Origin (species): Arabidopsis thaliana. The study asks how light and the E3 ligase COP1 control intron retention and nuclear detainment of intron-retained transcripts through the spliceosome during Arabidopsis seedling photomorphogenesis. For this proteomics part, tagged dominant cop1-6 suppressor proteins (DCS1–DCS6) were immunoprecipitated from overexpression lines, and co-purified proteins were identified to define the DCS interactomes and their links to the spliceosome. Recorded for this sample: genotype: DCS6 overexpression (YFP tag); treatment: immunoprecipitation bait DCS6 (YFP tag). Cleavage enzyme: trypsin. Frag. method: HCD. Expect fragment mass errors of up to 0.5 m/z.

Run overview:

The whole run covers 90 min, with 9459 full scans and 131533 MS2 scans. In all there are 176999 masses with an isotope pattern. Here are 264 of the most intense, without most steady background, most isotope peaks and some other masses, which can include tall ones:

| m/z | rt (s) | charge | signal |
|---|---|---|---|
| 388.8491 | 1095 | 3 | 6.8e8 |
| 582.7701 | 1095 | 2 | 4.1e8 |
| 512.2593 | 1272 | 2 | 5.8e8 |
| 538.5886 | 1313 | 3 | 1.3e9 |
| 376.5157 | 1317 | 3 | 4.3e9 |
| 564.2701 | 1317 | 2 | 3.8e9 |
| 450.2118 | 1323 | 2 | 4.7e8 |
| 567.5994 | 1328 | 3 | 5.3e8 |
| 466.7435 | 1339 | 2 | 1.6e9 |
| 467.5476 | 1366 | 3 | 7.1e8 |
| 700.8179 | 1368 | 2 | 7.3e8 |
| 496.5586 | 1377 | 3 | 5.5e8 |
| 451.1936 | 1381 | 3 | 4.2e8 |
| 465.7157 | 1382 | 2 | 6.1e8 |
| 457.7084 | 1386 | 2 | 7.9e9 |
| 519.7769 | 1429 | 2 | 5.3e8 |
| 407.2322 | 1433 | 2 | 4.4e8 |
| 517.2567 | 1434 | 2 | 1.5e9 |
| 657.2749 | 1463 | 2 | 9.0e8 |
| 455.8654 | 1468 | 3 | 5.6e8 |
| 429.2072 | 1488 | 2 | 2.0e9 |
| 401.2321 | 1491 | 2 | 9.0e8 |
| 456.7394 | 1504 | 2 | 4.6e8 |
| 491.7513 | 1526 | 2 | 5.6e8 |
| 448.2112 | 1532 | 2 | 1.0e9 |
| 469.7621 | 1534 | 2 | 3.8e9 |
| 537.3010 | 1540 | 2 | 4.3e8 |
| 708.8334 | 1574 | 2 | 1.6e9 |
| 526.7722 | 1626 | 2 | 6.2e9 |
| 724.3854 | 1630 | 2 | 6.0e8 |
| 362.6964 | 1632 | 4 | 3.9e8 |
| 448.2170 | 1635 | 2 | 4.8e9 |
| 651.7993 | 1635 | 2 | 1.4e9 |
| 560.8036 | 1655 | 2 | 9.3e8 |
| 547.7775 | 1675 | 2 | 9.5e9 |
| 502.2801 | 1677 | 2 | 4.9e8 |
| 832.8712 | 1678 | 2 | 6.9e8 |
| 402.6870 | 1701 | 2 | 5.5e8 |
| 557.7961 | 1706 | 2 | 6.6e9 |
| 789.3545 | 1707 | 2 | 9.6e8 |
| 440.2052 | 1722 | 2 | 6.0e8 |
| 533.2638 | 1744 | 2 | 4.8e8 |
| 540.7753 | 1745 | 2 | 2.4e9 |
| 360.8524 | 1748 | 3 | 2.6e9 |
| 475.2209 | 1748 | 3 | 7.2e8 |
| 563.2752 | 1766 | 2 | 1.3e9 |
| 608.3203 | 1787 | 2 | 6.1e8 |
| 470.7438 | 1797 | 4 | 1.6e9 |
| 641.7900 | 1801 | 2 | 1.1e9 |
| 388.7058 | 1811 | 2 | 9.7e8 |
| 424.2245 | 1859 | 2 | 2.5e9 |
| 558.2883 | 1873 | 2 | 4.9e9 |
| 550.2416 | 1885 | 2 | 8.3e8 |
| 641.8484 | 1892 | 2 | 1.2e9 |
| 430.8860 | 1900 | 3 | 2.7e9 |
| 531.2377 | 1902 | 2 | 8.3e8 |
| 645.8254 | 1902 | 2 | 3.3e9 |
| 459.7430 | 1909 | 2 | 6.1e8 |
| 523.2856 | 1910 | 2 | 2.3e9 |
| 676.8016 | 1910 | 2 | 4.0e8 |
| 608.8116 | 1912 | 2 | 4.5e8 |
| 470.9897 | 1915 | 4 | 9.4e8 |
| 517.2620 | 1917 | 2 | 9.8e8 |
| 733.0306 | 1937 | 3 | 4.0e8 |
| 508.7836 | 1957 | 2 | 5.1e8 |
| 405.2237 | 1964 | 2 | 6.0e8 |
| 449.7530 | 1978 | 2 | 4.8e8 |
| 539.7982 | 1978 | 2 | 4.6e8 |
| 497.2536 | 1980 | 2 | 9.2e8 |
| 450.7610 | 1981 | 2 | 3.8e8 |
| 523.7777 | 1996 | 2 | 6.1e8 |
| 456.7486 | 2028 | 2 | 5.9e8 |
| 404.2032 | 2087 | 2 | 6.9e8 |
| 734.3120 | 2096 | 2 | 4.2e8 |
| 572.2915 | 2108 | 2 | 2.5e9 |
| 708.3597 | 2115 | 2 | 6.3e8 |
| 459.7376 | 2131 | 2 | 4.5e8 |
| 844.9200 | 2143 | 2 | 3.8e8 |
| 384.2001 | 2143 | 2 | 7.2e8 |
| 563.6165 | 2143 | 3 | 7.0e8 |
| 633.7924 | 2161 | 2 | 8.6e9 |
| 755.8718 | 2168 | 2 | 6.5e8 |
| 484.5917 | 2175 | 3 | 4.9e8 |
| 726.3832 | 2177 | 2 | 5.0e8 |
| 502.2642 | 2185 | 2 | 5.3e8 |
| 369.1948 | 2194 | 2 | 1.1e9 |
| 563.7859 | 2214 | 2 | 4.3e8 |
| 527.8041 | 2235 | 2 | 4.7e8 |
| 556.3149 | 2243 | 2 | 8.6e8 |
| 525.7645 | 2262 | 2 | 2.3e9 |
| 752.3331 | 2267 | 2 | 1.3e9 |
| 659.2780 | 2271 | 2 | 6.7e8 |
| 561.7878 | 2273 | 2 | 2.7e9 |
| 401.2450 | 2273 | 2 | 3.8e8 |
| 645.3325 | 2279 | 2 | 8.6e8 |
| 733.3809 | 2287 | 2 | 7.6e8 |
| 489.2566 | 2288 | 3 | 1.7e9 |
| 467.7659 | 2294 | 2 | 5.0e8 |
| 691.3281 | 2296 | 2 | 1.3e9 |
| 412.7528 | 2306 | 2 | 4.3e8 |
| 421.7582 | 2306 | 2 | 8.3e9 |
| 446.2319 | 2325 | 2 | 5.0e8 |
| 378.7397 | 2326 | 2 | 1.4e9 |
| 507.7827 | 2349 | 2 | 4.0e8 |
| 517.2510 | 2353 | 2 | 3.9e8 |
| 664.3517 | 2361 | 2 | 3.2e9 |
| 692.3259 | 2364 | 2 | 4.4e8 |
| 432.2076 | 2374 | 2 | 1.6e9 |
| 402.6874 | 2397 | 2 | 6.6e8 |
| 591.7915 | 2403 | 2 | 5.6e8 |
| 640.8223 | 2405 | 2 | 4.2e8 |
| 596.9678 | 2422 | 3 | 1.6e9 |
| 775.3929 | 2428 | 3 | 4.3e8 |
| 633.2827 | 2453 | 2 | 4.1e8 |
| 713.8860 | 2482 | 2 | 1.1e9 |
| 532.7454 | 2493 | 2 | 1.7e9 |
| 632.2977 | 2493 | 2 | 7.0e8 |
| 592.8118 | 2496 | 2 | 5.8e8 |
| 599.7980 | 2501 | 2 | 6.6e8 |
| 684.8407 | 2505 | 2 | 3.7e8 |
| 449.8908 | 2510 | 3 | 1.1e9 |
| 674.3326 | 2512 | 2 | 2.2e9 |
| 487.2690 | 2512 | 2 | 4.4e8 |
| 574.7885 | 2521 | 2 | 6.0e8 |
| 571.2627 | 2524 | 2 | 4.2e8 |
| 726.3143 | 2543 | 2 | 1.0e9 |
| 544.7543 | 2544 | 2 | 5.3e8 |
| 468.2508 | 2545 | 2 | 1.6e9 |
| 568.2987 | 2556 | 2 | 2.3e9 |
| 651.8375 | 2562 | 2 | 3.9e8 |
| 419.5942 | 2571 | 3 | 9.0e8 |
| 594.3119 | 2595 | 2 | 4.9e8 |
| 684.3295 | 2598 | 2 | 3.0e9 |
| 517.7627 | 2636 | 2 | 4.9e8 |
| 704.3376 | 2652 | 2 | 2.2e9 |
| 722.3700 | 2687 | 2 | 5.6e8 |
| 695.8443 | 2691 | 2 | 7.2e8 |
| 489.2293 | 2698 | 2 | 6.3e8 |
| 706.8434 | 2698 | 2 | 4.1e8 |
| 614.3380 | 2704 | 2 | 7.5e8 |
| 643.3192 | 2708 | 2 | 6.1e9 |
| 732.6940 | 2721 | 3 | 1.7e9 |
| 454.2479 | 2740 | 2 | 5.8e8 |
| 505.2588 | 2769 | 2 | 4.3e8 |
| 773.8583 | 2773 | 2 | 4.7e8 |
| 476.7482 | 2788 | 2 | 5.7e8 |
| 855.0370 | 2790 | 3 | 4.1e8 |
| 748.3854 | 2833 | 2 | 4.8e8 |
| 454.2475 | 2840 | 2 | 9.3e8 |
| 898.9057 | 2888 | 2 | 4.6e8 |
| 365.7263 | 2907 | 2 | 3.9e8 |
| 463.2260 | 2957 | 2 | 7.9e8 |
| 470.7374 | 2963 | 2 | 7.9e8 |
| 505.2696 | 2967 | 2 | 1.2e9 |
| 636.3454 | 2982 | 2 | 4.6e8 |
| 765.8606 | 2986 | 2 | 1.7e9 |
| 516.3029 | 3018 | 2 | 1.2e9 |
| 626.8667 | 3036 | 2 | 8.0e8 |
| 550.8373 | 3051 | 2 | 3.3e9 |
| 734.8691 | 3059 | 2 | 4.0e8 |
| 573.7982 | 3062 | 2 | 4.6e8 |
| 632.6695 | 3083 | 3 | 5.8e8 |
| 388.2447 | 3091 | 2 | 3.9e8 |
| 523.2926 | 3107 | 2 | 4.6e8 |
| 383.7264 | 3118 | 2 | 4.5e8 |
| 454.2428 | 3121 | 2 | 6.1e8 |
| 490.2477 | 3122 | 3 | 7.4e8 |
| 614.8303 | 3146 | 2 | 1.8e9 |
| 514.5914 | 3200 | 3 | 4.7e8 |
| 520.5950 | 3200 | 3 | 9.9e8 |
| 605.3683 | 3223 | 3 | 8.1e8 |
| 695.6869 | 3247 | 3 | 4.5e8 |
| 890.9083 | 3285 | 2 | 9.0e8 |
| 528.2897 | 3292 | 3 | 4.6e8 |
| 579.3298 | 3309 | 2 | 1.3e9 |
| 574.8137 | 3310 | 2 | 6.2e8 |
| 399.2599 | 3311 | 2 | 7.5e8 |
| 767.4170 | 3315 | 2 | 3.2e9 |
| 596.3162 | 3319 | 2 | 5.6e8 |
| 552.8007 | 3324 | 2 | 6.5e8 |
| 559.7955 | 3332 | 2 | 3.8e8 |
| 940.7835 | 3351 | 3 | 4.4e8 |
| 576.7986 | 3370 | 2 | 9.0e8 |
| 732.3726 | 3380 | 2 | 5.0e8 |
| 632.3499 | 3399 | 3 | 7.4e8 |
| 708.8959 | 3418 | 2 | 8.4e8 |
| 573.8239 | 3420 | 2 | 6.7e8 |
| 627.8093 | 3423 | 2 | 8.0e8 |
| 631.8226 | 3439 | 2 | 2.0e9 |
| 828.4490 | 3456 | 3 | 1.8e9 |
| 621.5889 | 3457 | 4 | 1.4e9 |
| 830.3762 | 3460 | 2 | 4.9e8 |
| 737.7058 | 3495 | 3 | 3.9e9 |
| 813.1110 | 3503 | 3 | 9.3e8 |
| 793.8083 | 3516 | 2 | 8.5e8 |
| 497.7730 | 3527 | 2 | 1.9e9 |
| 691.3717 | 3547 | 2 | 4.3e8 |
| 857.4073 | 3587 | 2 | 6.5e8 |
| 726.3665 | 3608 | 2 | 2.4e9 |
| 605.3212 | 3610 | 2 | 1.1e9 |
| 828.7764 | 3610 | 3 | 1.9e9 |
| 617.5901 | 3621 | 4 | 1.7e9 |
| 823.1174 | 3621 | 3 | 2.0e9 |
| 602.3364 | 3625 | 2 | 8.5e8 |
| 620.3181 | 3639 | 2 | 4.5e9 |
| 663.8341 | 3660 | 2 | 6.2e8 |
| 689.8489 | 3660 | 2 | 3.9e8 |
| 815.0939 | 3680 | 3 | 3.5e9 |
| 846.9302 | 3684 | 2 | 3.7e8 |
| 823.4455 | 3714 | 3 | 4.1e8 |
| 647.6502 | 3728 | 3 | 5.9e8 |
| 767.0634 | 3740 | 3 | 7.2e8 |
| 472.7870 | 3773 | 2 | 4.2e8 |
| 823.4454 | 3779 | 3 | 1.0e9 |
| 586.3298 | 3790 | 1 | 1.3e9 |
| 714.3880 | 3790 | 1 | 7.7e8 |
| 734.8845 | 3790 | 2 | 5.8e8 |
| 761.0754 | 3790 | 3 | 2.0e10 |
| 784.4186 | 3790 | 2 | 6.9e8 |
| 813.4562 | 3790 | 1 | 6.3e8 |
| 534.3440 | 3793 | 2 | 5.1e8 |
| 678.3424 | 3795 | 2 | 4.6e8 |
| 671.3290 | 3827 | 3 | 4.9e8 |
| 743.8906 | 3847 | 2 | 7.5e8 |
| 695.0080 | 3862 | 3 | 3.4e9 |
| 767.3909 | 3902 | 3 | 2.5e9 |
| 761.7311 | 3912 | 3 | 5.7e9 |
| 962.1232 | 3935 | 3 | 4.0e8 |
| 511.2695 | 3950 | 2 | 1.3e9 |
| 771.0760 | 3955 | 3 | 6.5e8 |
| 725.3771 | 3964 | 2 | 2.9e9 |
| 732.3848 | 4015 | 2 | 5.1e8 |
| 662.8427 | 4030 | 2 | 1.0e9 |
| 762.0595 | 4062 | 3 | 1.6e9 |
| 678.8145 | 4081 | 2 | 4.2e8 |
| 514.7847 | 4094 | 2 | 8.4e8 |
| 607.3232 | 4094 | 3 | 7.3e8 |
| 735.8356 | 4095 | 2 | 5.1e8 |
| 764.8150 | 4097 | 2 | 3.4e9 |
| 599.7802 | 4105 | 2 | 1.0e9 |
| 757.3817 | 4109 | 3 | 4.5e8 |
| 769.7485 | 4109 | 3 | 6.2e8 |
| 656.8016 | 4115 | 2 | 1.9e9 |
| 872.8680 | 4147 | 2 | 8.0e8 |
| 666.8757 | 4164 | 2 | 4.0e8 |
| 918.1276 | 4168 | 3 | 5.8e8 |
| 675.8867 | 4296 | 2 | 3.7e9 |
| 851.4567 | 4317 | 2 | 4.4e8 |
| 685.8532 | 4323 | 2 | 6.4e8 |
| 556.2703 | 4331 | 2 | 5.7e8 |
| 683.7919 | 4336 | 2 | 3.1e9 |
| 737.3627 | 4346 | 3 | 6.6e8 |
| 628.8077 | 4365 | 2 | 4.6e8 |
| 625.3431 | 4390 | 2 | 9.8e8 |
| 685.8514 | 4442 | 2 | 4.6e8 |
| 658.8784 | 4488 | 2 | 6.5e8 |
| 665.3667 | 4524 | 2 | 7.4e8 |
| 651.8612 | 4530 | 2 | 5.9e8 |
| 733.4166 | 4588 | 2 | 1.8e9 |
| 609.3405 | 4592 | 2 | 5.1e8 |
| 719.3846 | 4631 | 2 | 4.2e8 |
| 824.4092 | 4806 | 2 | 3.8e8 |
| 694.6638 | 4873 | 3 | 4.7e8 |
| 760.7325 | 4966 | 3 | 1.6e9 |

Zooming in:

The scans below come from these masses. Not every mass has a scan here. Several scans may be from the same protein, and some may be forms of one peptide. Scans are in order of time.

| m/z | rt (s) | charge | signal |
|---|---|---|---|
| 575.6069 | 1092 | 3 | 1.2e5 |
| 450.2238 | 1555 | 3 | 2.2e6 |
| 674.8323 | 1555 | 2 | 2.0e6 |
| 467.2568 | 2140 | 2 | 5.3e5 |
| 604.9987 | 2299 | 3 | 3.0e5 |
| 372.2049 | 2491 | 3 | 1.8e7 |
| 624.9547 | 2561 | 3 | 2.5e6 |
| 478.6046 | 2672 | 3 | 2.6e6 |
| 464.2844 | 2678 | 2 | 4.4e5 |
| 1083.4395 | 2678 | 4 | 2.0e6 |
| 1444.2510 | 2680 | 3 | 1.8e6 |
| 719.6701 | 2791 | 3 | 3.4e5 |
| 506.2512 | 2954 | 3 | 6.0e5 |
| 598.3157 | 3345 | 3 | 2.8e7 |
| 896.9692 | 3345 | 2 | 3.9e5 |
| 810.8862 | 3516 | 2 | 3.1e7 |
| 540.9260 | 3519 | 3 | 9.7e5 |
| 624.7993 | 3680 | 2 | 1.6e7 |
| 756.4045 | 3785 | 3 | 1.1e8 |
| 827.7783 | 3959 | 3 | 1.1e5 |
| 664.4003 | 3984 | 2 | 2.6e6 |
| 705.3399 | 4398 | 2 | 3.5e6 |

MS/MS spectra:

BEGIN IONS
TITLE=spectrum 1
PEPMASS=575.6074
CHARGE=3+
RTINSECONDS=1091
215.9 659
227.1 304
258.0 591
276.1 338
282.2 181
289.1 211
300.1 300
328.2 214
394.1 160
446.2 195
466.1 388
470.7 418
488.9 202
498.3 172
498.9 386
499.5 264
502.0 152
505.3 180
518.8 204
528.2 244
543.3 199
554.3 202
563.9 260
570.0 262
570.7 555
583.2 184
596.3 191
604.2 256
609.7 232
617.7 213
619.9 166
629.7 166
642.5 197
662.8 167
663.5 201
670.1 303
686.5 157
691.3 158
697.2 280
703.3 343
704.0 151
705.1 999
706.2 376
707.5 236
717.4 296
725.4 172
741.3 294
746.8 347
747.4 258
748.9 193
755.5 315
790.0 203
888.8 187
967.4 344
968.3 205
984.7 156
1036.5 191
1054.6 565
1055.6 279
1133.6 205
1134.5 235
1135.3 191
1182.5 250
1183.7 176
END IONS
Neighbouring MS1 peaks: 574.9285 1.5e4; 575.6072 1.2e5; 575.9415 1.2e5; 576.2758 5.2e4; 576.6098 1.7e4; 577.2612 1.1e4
Peaks accounted for:
  276.1 y2
  505.3 y4
  604.2 y5
  741.3 y6
  967.4 y8
  1054.6 y9
  1182.5 y10
  705.1 y12²⁺
  755.5 y13²⁺
  215.9 b2
  543.3 b5
  725.4 b13²⁺
  790.0 b14²⁺
  300.1 b3-NH3
  289.1 a3
  968.3 y8+i
  1055.6 y9+i
Proposed peptides:
  NTTPEKSPEHVNDEK: very high, 99%
Source protein: Rab-GAP TBC domain-containing protein (AXX17_At3g49570, A0A178V6P5)

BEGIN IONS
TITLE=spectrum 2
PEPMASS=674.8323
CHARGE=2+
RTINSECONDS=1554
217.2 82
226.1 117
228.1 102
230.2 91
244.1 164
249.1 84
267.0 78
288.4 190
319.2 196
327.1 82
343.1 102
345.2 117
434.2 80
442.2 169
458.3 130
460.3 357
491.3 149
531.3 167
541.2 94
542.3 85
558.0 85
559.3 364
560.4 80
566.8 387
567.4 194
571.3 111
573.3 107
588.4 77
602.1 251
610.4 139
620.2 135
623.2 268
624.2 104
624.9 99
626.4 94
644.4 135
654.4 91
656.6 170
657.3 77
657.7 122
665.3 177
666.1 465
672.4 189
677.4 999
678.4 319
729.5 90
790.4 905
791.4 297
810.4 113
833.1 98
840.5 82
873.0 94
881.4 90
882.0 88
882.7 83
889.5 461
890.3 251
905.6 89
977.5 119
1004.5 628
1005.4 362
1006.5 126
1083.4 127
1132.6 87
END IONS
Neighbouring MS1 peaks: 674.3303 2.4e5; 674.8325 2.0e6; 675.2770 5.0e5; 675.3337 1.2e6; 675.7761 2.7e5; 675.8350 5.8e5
Peaks accounted for:
  319.2 y3
  434.2 y4
  491.3 y5
  620.2 y6
  677.4 y7
  790.4 y8
  889.5 y9
  1004.5 y10
  1132.6 y11
  566.8 y11²⁺
  217.2 b2
  345.2 b3
  460.3 b4
  559.3 b5
  672.4 b6
  729.5 b7
  327.1 b3-H2O
  442.2 b4-H2O
  541.2 b5-H2O
  654.4 b6-H2O
  840.5 b8-H2O
  531.3 a5
  644.4 a6
  666.1 parent-H2O²⁺
  560.4 b5+i
  678.4 y7+i
  791.4 y8+i
  890.3 y9+i
  1005.4 y10+i
Proposed peptides:
  TDKDVLGEGDTAK: very high, 99%
Source protein: Endoplasmin homolog (HSP90-7, Q9STX5)

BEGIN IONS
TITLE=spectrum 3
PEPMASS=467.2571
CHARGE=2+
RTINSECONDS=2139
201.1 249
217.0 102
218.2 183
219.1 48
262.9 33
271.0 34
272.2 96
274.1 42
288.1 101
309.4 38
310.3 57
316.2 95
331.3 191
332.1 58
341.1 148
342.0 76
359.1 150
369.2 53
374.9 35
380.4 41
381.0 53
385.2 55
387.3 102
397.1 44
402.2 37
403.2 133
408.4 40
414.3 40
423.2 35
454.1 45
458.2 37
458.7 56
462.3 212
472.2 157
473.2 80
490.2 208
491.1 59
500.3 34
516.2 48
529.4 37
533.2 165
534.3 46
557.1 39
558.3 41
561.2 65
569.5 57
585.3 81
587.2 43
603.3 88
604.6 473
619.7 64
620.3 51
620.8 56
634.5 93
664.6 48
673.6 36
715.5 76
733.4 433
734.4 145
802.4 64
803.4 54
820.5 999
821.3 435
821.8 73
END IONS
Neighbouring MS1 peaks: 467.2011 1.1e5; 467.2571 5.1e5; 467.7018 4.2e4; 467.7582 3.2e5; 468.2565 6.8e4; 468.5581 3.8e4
Peaks accounted for:
  218.2 y2
  331.3 y3
  462.3 y4
  533.2 y5
  604.6 y6
  733.4 y7
  820.5 y8
  201.1 b2
  472.2 b5
  603.3 b6
  715.5 y7-H2O
  802.4 y8-H2O
  585.3 b6-H2O
  534.3 y5+i
  734.4 y7+i
  821.3 y8+i
Proposed peptides:
  ISEAAMIAK: very high, 99%
Source protein: Isopentenyl phosphate kinase (IPK, Q8H1F7)

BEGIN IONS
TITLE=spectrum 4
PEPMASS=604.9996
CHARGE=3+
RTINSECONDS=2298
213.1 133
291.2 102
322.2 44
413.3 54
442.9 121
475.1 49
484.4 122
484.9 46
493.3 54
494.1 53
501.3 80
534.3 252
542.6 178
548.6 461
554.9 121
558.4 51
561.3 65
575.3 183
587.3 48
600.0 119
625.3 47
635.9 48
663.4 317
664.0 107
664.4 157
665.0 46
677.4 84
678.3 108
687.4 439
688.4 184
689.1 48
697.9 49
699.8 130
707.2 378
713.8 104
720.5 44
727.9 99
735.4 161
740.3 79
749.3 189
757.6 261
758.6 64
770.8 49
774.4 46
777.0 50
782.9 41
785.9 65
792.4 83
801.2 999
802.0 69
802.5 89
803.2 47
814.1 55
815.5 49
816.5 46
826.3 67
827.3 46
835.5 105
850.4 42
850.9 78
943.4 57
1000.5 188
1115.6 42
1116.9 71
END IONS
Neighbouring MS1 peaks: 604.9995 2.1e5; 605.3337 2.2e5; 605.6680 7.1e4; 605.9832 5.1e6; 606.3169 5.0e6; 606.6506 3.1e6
Peaks accounted for:
  687.4 y7
  815.5 y8
  943.4 y9
  1000.5 y10
  1115.6 y11
  558.4 y11²⁺
  663.4 y13²⁺
  442.9 y13³⁺
  707.2 y14²⁺
  757.6 y15²⁺
  801.2 y16²⁺
  534.3 y16³⁺
  850.4 y17²⁺
  213.1 b2
  735.4 b15²⁺
  554.9 b11-H2O²⁺
  688.4 y7+i
Proposed peptides:
  LVSTSPIDGQKPGTSGLR: very high, 99%
Source protein: Probable phosphoglucomutase, cytoplasmic 2 (At1g70730, Q9SGC1)

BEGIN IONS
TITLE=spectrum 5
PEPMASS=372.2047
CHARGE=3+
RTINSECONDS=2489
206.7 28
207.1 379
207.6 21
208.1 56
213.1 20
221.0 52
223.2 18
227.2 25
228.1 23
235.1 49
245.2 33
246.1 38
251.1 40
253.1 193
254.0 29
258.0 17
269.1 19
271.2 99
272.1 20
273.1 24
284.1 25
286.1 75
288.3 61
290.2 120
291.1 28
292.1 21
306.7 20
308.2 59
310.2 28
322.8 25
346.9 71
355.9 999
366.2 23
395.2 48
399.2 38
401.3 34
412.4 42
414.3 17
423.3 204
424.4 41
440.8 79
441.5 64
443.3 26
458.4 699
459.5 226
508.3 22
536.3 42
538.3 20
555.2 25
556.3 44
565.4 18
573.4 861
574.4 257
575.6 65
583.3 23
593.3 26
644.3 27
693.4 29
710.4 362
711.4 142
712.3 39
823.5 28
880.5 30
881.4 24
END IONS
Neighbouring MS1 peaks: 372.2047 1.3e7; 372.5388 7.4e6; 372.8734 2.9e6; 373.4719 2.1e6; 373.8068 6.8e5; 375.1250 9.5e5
Peaks accounted for: none made
Proposed peptides: no reliable match

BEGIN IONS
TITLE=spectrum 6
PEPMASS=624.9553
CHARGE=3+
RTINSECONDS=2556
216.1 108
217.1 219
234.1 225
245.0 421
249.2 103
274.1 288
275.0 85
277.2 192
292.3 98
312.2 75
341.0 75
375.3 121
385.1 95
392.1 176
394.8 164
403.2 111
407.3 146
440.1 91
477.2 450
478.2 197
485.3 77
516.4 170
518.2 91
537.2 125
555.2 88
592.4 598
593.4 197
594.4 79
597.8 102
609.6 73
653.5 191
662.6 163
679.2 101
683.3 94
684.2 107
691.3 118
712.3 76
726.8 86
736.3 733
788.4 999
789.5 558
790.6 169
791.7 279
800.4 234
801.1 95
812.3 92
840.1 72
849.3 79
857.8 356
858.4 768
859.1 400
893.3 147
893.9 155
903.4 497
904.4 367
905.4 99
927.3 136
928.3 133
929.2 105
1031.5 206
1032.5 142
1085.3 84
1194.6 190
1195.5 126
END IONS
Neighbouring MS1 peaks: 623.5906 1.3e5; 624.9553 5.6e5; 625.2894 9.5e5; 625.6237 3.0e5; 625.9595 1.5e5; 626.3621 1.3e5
Peaks accounted for:
  234.1 y2
  477.2 y5
  592.4 y6
  691.3 y7
  788.4 y8
  394.8 y8²⁺
  903.4 y9
  1031.5 y10
  516.4 y10²⁺
  1194.6 y11
  597.8 y11²⁺
  662.6 y12²⁺
  736.3 y13²⁺
  800.4 y14²⁺
  857.8 y15²⁺
  893.9 y16²⁺
  274.1 b3
  403.2 b4
  679.2 b6
  1085.3 b9
  216.1 y2-H2O
  217.1 y2-NH3
  653.5 y12-H2O²⁺
  385.1 b4-H2O
  478.2 y5+i
  593.4 y6+i
  789.5 y8+i
  904.4 y9+i
  1032.5 y10+i
  1195.5 y11+i
Proposed peptides:
  SADEFEYKDPVDGSVSK: very high, 99%
Source protein: Probable phosphoglucomutase, cytoplasmic 2 (At1g70730, Q9SGC1)

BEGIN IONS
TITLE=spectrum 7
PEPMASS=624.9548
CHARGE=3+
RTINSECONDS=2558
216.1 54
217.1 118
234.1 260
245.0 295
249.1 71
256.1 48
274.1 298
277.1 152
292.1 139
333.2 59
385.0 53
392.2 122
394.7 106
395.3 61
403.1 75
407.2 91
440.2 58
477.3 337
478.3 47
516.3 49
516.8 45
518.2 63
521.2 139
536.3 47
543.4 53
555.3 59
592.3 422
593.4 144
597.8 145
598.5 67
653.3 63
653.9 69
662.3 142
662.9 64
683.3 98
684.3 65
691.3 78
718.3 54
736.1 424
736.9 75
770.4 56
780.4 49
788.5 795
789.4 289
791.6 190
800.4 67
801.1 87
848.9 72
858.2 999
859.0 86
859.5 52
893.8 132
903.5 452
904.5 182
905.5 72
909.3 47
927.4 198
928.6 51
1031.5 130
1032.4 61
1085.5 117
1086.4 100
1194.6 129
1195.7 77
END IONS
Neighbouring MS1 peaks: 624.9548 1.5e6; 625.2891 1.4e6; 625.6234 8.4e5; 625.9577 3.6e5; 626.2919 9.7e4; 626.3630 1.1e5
Same precursor as scan 6 and at about the same time. The peaks in common include scan 6's y10²⁺, y11, y11²⁺, y12²⁺, y13²⁺, y14²⁺, y15²⁺ and y16²⁺.
Peaks accounted for:
  234.1 y2
  333.2 y3
  477.3 y5
  592.3 y6
  691.3 y7
  788.5 y8
  394.7 y8²⁺
  903.5 y9
  1031.5 y10
  516.3 y10²⁺
  1194.6 y11
  597.8 y11²⁺
  662.3 y12²⁺
  736.1 y13²⁺
  800.4 y14²⁺
  858.2 y15²⁺
  893.8 y16²⁺
  274.1 b3
  403.1 b4
  1085.5 b9
  543.4 b9²⁺
  216.1 y2-H2O
  217.1 y2-NH3
  770.4 y8-H2O
  791.6 y14-H2O²⁺
  848.9 y15-H2O²⁺
  256.1 b3-H2O
  718.3 b13-H2O²⁺
  478.3 y5+i
  593.4 y6+i
  789.4 y8+i
  904.5 y9+i
  1032.4 y10+i
  1086.4 b9+i
  1195.7 y11+i
Proposed peptides:
  SADEFEYKDPVDGSVSK: very high, 99%
Source protein: Probable phosphoglucomutase, cytoplasmic 2 (At1g70730, Q9SGC1)

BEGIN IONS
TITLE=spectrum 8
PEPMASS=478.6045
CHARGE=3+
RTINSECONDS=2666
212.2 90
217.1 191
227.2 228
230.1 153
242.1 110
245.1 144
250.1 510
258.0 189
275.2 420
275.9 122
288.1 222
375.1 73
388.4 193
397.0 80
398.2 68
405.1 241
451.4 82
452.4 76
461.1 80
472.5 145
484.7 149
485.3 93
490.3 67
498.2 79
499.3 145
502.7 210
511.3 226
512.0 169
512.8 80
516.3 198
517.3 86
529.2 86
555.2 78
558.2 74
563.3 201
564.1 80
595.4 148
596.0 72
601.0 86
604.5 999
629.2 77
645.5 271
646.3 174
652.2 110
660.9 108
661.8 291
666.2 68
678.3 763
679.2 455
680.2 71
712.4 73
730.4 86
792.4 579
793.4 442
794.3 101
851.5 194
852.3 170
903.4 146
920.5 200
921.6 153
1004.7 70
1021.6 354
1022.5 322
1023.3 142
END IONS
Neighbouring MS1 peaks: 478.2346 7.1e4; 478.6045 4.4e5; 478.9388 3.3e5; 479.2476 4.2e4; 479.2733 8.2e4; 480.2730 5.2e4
Peaks accounted for:
  275.2 y2
  516.3 y4
  645.5 y5
  792.4 y6
  397.0 y6²⁺
  920.5 y7
  1021.6 y8
  511.3 y8²⁺
  604.5 y10²⁺
  660.9 y11²⁺
  227.2 b2
  499.3 y4-NH3
  903.4 y7-NH3
  595.4 y10-H2O²⁺
  517.3 y4+i
Proposed peptides:
  LLGETQFEQIKK: very high, 99%
Source protein: Mitochondrial metalloendopeptidase OMA1 (OMA1, Q9FLI5)

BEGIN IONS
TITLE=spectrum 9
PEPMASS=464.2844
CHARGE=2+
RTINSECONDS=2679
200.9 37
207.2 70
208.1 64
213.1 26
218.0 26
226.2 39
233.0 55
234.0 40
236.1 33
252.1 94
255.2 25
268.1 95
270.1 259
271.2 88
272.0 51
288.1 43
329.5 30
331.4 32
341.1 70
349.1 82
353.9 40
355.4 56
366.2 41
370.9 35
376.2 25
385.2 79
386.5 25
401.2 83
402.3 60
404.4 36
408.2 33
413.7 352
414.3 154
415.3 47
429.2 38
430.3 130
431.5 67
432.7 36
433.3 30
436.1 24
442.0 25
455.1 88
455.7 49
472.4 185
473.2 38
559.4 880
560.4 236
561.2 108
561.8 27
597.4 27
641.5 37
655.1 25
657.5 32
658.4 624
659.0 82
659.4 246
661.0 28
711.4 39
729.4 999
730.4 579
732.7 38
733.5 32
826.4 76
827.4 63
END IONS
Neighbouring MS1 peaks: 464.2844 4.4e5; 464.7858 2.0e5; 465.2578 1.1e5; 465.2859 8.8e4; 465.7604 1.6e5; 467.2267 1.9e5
Peaks accounted for:
  288.1 y2
  401.2 y3
  472.4 y4
  559.4 y5
  658.4 y6
  729.4 y7
  826.4 y8
  413.7 y8²⁺
  270.1 b3
  252.1 b3-H2O
  455.1 parent-H2O²⁺
  560.4 y5+i
  730.4 y7+i
Proposed peptides:
  TPAVSAIIR: very high, 99%
Source protein: Probable phosphoglucomutase, cytoplasmic 2 (At1g70730, Q9SGC1)

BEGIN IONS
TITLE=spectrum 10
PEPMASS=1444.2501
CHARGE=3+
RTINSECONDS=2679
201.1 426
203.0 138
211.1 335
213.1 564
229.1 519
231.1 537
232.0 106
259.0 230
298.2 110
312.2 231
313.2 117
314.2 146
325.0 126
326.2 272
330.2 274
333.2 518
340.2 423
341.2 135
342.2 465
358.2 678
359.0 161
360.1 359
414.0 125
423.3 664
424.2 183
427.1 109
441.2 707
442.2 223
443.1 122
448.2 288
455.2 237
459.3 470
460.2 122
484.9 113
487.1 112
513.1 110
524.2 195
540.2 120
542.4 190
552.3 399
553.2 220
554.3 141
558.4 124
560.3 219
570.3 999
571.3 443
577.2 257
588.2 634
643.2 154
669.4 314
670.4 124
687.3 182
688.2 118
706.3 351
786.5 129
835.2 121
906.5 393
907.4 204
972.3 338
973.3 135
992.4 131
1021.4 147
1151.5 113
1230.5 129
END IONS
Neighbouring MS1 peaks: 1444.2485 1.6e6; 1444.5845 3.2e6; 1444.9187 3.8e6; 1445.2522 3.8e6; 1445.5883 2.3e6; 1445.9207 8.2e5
Peaks accounted for:
  333.2 y3
  448.2 y4
  577.2 y5
  706.3 y6
  835.2 y7
  906.5 y8
  1021.4 y9
  229.1 b2
  358.2 b3
  459.3 b4
  588.2 b5
  687.3 b6
  211.1 b2-H2O
  340.2 b3-H2O
  441.2 b4-H2O
  570.3 b5-H2O
  669.4 b6-H2O
  201.1 a2
  330.2 a3
  560.3 y5-NH3 or a5
  359.0 b3+i
  442.2 b4-H2O+i
  460.2 b4+i
  571.3 b5-H2O+i
  670.4 b6-H2O+i
  907.4 y8+i
Proposed peptides:
  EVETEVPVEEDESADEETETTSTEEEKEEDAEEEDGEK: high, 90%
Source protein: Endoplasmin homolog (HSP90-7, Q9STX5)

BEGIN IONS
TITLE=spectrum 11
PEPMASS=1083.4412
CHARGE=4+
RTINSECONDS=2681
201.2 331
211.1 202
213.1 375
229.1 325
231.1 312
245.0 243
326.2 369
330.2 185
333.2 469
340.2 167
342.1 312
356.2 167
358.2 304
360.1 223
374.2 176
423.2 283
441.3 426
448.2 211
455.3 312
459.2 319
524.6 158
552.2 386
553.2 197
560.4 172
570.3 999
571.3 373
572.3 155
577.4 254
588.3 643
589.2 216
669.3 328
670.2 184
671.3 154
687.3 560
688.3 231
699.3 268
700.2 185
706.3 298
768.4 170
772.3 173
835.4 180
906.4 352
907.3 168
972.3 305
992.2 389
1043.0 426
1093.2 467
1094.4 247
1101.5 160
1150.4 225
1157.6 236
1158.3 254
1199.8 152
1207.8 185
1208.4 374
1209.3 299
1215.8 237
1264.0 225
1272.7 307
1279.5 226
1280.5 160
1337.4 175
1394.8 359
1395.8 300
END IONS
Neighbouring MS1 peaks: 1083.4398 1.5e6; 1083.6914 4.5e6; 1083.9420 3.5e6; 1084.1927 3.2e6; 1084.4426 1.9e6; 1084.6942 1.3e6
The same neutral mass as scan 10, at another charge and at about the same time. The peaks in common include scan 10's b5, b6, y3, y4, y5, y6, y7 and y8.
Peaks accounted for:
  333.2 y3
  448.2 y4
  577.4 y5
  706.3 y6
  835.4 y7
  906.4 y8
  1150.4 y10
  1279.5 y11
  1093.2 y19²⁺
  1157.6 y20²⁺
  1208.4 y21²⁺
  1272.7 y22²⁺
  1337.4 y23²⁺
  1394.8 y24²⁺
  1215.8 y32³⁺
  229.1 b2
  358.2 b3
  459.2 b4
  588.3 b5
  687.3 b6
  211.1 b2-H2O
  340.2 b3-H2O
  441.3 b4-H2O
  570.3 b5-H2O
  201.2 a2
  330.2 a3
  772.3 y20³⁺ or b14²⁺
  571.3 b5-H2O+i
  589.2 b5+i
  907.3 y8+i
  1280.5 y11+i
Proposed peptides:
  EVETEVPVEEDESADEETETTSTEEEKEEDAEEEDGEK: very high, 99%
Source protein: Endoplasmin homolog (HSP90-7, Q9STX5)

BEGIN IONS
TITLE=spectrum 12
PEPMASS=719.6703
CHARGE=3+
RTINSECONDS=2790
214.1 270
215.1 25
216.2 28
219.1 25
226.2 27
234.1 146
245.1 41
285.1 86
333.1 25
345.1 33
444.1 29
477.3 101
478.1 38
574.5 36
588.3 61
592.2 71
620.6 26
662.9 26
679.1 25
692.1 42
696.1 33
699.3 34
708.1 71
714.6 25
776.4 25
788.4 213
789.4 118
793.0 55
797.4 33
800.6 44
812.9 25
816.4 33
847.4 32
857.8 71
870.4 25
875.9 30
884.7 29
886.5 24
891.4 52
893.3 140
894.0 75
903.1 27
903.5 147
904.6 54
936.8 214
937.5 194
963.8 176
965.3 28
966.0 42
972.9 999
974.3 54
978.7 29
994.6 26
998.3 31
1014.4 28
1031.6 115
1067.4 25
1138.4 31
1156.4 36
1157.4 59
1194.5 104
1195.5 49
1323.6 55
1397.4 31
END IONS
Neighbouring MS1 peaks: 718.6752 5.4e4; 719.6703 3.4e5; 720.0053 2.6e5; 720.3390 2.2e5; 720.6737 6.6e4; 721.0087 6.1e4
Relative to scan 6, the neutral mass is about 284.15 Da heavier. The peaks in common include that scan's y5, y6, y8, y9, y10, y11, y14²⁺ and y15²⁺.
Peaks accounted for:
  234.1 y2
  333.1 y3
  477.3 y5
  592.2 y6
  788.4 y8
  903.5 y9
  1031.6 y10
  1194.5 y11
  1323.6 y12
  800.6 y14²⁺
  857.8 y15²⁺
  893.3 y16²⁺
  936.8 y17²⁺
  972.9 y18²⁺
  214.1 b2
  285.1 b3
  216.2 y2-H2O
  886.5 y9-NH3
  816.4 b8-H2O
  963.8 y18-NH3²⁺ or y18-H2O²⁺
  478.1 y5+i
  789.4 y8+i
  904.6 y9+i
  1195.5 y11+i
Proposed peptides:
  NVASADEFEYKDPVDGSVSK: very high, 99%
Source protein: Probable phosphoglucomutase, cytoplasmic 2 (At1g70730, Q9SGC1)

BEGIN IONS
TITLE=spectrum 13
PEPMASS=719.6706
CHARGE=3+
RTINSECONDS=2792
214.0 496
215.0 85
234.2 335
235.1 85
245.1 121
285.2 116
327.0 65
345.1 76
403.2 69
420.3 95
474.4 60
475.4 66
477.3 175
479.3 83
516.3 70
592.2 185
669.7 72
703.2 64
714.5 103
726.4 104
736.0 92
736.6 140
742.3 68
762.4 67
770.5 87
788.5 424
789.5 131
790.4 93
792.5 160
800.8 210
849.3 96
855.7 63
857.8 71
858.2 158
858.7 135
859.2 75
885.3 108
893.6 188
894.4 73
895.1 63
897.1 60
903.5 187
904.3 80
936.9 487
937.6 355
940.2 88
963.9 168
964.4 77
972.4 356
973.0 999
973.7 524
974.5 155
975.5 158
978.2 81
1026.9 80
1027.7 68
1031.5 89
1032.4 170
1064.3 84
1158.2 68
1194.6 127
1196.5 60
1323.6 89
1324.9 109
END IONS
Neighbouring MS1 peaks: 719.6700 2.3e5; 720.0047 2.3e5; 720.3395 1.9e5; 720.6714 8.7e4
Same precursor as scan 12 and at about the same time. Shared peaks include that scan's y9, y10, y11, y12, y14²⁺, y15²⁺, y16²⁺ and y17²⁺.
Peaks accounted for:
  234.2 y2
  420.3 y4
  477.3 y5
  592.2 y6
  788.5 y8
  903.5 y9
  1031.5 y10
  516.3 y10²⁺
  1194.6 y11
  1323.6 y12
  736.0 y13²⁺
  800.8 y14²⁺
  858.2 y15²⁺
  893.6 y16²⁺
  936.9 y17²⁺
  972.4 y18²⁺
  214.0 b2
  285.2 b3
  403.2 y4-NH3
  770.5 y8-H2O
  789.5 y8+i
Proposed peptides:
  NVASADEFEYKDPVDGSVSK: very high, 99%
Source protein: Probable phosphoglucomutase, cytoplasmic 2 (At1g70730, Q9SGC1)

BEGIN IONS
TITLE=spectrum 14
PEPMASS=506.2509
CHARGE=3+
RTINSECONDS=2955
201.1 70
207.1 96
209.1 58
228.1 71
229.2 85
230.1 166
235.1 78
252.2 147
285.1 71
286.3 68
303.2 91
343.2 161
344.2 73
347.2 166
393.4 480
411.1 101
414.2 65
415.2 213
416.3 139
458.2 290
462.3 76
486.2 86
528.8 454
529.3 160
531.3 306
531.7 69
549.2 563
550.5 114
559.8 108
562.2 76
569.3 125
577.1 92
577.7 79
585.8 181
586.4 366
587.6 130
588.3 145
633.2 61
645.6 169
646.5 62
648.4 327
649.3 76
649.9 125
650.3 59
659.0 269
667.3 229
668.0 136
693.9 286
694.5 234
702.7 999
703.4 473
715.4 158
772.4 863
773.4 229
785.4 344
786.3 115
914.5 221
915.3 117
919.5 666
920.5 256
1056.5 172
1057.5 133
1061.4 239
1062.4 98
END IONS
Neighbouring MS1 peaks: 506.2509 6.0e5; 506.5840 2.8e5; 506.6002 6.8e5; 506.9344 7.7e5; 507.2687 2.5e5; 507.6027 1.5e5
Peaks accounted for:
  347.2 y3
  462.3 y4
  549.2 y5
  648.4 y6
  785.4 y7
  393.4 y7²⁺
  914.5 y8
  458.2 y8²⁺
  1061.4 y9
  531.3 y9²⁺
  588.3 y10²⁺
  645.6 y11²⁺
  702.7 y12²⁺
  228.1 b2
  343.2 b3
  585.8 b10²⁺
  649.3 y6+i
  786.3 y7+i
  915.3 y8+i
  1062.4 y9+i
Proposed peptides:
  INDIFEHVSDATR: very high, 99%
Source protein: Mitogen-activated protein kinase 16 (MPK16, Q8W4J2)

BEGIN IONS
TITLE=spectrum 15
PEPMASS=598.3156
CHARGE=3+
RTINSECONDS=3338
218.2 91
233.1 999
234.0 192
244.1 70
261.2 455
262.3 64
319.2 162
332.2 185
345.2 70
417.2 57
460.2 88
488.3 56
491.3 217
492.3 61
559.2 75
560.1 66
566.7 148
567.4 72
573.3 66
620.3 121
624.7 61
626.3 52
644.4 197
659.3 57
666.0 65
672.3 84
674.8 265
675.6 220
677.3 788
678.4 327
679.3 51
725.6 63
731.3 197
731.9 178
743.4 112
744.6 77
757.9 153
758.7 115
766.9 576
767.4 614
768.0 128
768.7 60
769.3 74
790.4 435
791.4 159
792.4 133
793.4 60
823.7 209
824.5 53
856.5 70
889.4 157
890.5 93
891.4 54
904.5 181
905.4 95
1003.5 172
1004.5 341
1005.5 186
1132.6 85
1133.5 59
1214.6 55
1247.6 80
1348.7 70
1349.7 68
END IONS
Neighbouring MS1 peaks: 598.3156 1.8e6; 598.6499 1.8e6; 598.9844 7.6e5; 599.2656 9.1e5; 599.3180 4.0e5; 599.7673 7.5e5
Against scan 2, this peptide measures about 444.27 Da heavier. Shared peaks include that scan's y5, y6, y7, y8, y9, y10, y11 and y11²⁺. Moved by the same mass: scan 2's b4 to 904.5 (b8 here), b5 to 1003.5 (b9 here).
Peaks accounted for:
  218.2 y2
  319.2 y3
  491.3 y5
  620.3 y6
  677.3 y7
  790.4 y8
  889.4 y9
  1004.5 y10
  1132.6 y11
  566.7 y11²⁺
  1247.6 y12
  1348.7 y13
  674.8 y13²⁺
  731.3 y14²⁺
  766.9 y15²⁺
  261.2 b2
  332.2 b3
  904.5 b8
  1003.5 b9
  659.3 y7-H2O
  666.0 y13-H2O²⁺
  757.9 y15-H2O²⁺
  644.4 b6-NH3
  233.1 a2
  823.7 y16²⁺ or b16²⁺
  492.3 y5+i
  678.4 y7+i
  791.4 y8+i
  890.5 y9+i
  905.4 b8+i
  1005.5 y10+i
  1133.5 y11+i
  1349.7 y13+i
Proposed peptides:
  FLALTDKDVLGEGDTAK: very high, 99%
Source protein: Endoplasmin homolog (HSP90-7, Q9STX5)

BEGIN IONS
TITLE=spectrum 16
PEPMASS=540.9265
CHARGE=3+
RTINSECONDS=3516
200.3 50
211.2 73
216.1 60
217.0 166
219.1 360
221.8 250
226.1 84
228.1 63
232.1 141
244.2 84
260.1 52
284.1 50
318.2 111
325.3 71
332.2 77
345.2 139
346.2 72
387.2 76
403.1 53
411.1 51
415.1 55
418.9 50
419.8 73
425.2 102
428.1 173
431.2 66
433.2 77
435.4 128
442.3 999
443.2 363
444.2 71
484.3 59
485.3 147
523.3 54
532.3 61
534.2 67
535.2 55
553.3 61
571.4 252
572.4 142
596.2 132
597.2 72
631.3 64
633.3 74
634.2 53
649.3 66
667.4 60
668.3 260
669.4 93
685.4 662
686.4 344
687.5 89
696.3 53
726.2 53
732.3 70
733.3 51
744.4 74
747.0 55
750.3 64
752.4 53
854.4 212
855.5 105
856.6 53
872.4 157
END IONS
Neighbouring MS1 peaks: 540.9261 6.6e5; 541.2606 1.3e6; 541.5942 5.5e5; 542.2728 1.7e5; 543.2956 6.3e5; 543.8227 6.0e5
Peaks accounted for:
  232.1 y2
  345.2 y3
  442.3 y4
  221.8 y4²⁺
  571.4 y5
  685.4 y6
  219.1 b2
  318.2 b3
  534.2 b5
  649.3 b6
  750.3 b7
  425.2 y4-NH3
  553.3 y5-H2O
  667.4 y6-H2O
  668.3 y6-NH3
  387.2 b4-H2O
  631.3 b6-H2O
  732.3 b7-H2O
  443.2 y4+i
  669.4 y6-NH3+i
  686.4 y6+i
Proposed peptides:
  FAVSEDTWNEPLGR: very high, 99%
Source protein: Endoplasmin homolog (HSP90-7, Q9STX5)

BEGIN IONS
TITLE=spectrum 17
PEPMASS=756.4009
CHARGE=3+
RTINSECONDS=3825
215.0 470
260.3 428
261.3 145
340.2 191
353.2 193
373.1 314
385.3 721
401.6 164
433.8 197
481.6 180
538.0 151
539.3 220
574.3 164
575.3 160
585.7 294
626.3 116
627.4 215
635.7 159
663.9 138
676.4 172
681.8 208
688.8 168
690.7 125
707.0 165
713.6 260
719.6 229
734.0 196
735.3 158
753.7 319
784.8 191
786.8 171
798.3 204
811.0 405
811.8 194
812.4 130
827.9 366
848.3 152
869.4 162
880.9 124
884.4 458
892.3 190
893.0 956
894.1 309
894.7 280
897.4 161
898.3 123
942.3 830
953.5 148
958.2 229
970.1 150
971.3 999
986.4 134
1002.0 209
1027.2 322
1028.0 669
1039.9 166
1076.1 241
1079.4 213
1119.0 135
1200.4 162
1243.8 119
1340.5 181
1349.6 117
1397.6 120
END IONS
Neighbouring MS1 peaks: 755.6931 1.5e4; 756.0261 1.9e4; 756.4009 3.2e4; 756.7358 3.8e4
Peaks accounted for:
  260.3 y2
  373.1 y3
  884.4 y8
  971.3 y9
  1349.6 y13
  753.7 y14²⁺
  811.0 y15²⁺
  892.3 y16²⁺
  942.3 y17²⁺
  1027.2 y19²⁺
  215.0 b2
  385.3 b4
  953.5 y9-H2O
Proposed peptides:
  DVLGVYDRPPSPSEPDAVLLK: very high, 99%
Source protein: Isopentenyl phosphate kinase (IPK, Q8H1F7)

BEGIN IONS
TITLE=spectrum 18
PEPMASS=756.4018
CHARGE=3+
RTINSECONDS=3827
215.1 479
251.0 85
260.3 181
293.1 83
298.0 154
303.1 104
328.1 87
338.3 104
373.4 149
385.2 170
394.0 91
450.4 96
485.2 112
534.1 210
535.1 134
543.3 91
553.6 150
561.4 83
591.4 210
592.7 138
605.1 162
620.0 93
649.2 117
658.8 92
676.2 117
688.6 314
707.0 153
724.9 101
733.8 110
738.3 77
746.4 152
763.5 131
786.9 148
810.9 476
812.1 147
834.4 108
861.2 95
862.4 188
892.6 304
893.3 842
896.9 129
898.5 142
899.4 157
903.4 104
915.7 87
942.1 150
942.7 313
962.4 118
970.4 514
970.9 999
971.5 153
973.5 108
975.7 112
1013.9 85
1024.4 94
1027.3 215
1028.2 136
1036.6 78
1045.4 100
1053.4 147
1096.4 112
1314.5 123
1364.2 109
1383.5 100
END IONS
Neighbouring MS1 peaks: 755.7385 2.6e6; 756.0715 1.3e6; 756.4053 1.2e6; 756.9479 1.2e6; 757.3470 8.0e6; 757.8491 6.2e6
Same precursor as scan 17 and at about the same time. Recurring here: scan 17's b2, b4, y2, y3, y15²⁺, y16²⁺, y17²⁺ and y19²⁺.
Peaks accounted for:
  260.3 y2
  373.4 y3
  543.3 y5
  810.9 y15²⁺
  892.6 y16²⁺
  942.1 y17²⁺
  970.9 y18²⁺
  1027.3 y19²⁺
  215.1 b2
  328.1 b3
  385.2 b4
  649.2 b12²⁺
  898.5 b17²⁺
  738.3 y7-NH3
  591.4 b11-H2O²⁺
Proposed peptides:
  DVLGVYDRPPSPSEPDAVLLK: very high, 99%
Source protein: Isopentenyl phosphate kinase (IPK, Q8H1F7)

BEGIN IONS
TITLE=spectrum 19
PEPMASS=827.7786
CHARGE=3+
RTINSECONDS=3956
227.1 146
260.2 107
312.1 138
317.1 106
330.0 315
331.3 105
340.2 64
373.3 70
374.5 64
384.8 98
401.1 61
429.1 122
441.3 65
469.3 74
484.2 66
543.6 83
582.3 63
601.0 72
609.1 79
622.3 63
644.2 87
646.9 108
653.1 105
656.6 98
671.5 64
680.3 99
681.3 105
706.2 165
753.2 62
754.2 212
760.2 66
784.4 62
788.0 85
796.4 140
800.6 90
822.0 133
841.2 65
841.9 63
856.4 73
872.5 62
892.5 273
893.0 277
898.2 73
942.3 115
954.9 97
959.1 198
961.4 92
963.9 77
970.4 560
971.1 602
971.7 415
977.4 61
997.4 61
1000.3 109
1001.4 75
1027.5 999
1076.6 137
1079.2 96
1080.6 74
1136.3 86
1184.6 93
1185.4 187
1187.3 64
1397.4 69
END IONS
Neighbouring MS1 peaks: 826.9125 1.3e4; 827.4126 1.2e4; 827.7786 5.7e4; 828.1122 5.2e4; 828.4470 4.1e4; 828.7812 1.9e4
Against scan 18, the neutral mass is about 214.13 Da heavier. Recurring here: scan 18's y2, y3, y16²⁺, y17²⁺ and y19²⁺. Moved by the same mass: scan 18's b2 to 429.1 (b4 here).
Peaks accounted for:
  260.2 y2
  373.3 y3
  753.2 y14²⁺
  892.5 y16²⁺
  942.3 y17²⁺
  1027.5 y19²⁺
  1076.6 y20²⁺
  1184.6 y22²⁺
  330.0 b3
  429.1 b4
  312.1 b3-H2O
  680.3 b7-H2O
  681.3 b7-NH3
  401.1 a4
  970.4 y18²⁺ or b18²⁺
  822.0 parent-H2O³⁺
Proposed peptides:
  LTDVLGVYDRPPSPSEPDAVLLK: high, 90%
Source protein: Isopentenyl phosphate kinase (IPK, Q8H1F7)

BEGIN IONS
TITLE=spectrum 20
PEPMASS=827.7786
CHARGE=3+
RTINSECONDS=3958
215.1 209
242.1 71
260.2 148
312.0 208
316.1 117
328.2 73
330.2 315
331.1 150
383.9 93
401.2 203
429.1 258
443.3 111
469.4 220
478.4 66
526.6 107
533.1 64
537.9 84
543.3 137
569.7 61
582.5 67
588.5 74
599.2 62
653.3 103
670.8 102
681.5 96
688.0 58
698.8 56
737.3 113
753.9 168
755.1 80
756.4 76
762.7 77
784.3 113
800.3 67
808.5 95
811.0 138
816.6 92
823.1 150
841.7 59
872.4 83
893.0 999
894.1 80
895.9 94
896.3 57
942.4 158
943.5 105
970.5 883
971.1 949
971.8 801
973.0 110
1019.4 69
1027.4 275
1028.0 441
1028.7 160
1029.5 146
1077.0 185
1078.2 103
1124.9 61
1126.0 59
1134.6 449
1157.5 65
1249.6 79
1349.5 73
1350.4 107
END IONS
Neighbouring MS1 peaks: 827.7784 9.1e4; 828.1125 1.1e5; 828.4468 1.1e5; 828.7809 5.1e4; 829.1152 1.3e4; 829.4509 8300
The same precursor as scan 19 and at about the same time. Shared peaks include that scan's b3, b4, y2, y16²⁺, y17²⁺, y19²⁺ and y20²⁺.
Peaks accounted for:
  260.2 y2
  543.3 y5
  971.8 y9
  753.9 y14²⁺
  811.0 y15²⁺
  893.0 y16²⁺
  942.4 y17²⁺
  1027.4 y19²⁺
  1077.0 y20²⁺
  215.1 b2
  330.2 b3
  429.1 b4
  599.2 b6
  242.1 y2-H2O
  312.0 b3-H2O
  401.2 a4
Proposed peptides:
  LTDVLGVYDRPPSPSEPDAVLLK: very high, 99%
Source protein: Isopentenyl phosphate kinase (IPK, Q8H1F7)

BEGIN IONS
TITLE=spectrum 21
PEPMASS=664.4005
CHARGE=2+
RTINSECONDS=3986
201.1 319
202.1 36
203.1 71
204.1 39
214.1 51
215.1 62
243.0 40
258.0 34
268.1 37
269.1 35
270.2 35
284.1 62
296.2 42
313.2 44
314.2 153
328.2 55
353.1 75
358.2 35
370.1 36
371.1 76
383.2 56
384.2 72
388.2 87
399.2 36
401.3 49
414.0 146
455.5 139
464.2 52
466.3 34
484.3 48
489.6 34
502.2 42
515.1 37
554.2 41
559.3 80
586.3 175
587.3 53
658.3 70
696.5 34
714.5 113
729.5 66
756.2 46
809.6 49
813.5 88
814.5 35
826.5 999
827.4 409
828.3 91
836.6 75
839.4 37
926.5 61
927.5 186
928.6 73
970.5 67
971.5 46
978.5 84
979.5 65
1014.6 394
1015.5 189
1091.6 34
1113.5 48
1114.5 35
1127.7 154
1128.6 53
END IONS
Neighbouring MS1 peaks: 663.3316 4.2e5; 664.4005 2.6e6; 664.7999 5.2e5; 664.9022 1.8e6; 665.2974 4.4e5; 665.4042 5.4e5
Relative to scan 9, this peptide measures about 400.23 Da heavier. Shared peaks include that scan's y5, y7, y8 and y8²⁺.
Peaks accounted for:
  559.3 y5
  729.5 y7
  826.5 y8
  414.0 y8²⁺
  1014.6 y10
  1127.7 y11
  201.1 b2
  314.2 b3
  455.5 y9-H2O²⁺
  296.2 b3-H2O
  484.3 b5-H2O
  927.5 y9 or b10
  827.4 y8+i
  1015.5 y10+i
  1128.6 y11+i
Proposed peptides:
  SLLSTPAVSAIIR: very high, 99%
Source protein: Probable phosphoglucomutase, cytoplasmic 2 (At1g70730, Q9SGC1)

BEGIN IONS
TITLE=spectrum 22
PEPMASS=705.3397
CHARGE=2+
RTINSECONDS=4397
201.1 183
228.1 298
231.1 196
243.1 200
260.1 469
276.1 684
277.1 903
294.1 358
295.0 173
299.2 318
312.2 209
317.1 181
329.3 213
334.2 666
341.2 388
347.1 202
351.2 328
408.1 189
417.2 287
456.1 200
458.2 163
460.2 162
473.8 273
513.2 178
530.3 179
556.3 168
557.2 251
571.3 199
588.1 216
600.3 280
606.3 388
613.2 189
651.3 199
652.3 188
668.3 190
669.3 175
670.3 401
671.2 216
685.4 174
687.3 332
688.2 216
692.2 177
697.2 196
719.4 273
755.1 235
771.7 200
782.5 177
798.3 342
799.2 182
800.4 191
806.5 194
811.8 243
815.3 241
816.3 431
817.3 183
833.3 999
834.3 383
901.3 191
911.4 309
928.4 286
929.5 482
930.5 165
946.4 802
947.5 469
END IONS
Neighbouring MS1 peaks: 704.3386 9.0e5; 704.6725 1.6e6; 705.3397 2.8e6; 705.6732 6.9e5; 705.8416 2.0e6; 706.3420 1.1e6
Peaks accounted for:
  294.1 y2
  351.2 y3
  260.1 b2
  347.1 b3
  606.3 b6
  719.4 b7
  833.3 b8
  946.4 b9
  276.1 y2-H2O
  243.1 b2-NH3
  417.2 b4-NH3
  588.1 b6-H2O
  815.3 b8-H2O
  816.3 b8-NH3
  928.4 b9-H2O
  817.3 b8-NH3+i
  834.3 b8+i
  947.5 b9+i
Proposed peptides:
  MQSSGDLNLIGQF: very high, 99%
Source protein: Endoplasmin homolog (HSP90-7, Q9STX5)

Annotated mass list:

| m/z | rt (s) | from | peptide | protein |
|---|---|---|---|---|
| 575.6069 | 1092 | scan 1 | NTTPEKSPEHVNDEK | Rab-GAP TBC domain-containing protein (A0A178V6P5) |
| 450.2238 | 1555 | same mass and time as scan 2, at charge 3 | TDKDVLGEGDTAK | HSP90-7 |
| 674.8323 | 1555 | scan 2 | TDKDVLGEGDTAK | HSP90-7 |
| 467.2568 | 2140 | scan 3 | ISEAAMIAK | IPK |
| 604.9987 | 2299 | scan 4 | LVSTSPIDGQKPGTSGLR | At1g70730 |
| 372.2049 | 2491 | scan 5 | not assigned | - |
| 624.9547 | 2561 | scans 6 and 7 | SADEFEYKDPVDGSVSK | At1g70730 |
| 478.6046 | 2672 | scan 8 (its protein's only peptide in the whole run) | LLGETQFEQIKK | OMA1 (rests on one peptide) |
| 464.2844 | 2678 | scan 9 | TPAVSAIIR | At1g70730 |
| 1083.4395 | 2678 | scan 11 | EVETEVPVEEDESADEETETTSTEEEKEEDAEEEDGEK | HSP90-7 |
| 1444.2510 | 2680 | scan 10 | EVETEVPVEEDESADEETETTSTEEEKEEDAEEEDGEK | HSP90-7 |
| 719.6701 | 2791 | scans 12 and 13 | NVASADEFEYKDPVDGSVSK | At1g70730 |
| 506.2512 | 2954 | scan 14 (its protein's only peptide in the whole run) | INDIFEHVSDATR | MPK16 (rests on one peptide) |
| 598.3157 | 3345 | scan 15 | FLALTDKDVLGEGDTAK | HSP90-7 |
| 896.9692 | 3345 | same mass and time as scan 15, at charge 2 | FLALTDKDVLGEGDTAK | HSP90-7 |
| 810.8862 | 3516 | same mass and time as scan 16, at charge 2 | FAVSEDTWNEPLGR | HSP90-7 |
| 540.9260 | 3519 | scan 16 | FAVSEDTWNEPLGR | HSP90-7 |
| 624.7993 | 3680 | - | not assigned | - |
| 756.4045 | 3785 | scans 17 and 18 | DVLGVYDRPPSPSEPDAVLLK | IPK |
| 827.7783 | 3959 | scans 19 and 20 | LTDVLGVYDRPPSPSEPDAVLLK | IPK |
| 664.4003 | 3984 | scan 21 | SLLSTPAVSAIIR | At1g70730 |
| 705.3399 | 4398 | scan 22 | MQSSGDLNLIGQF | HSP90-7 |

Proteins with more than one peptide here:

- Scans 2, 10, 11, 15, 16 and 22: 5 peptides of Endoplasmin homolog (HSP90-7, Q9STX5). These scans cover residues 120-136, 183-195, 231-244 and 287-324 of its 823 residues.
- Scans 3, 17, 18, 19 and 20: 3 peptides of Isopentenyl phosphate kinase (IPK, Q8H1F7). These scans cover residues 221-243 and 284-292 of its 332 residues.
- Scans 4, 6, 7, 9, 12, 13 and 21: 5 peptides of Probable phosphoglucomutase, cytoplasmic 2 (At1g70730, Q9SGC1). These scans cover residues 8-25, 93-105 and 490-509 of its 585 residues.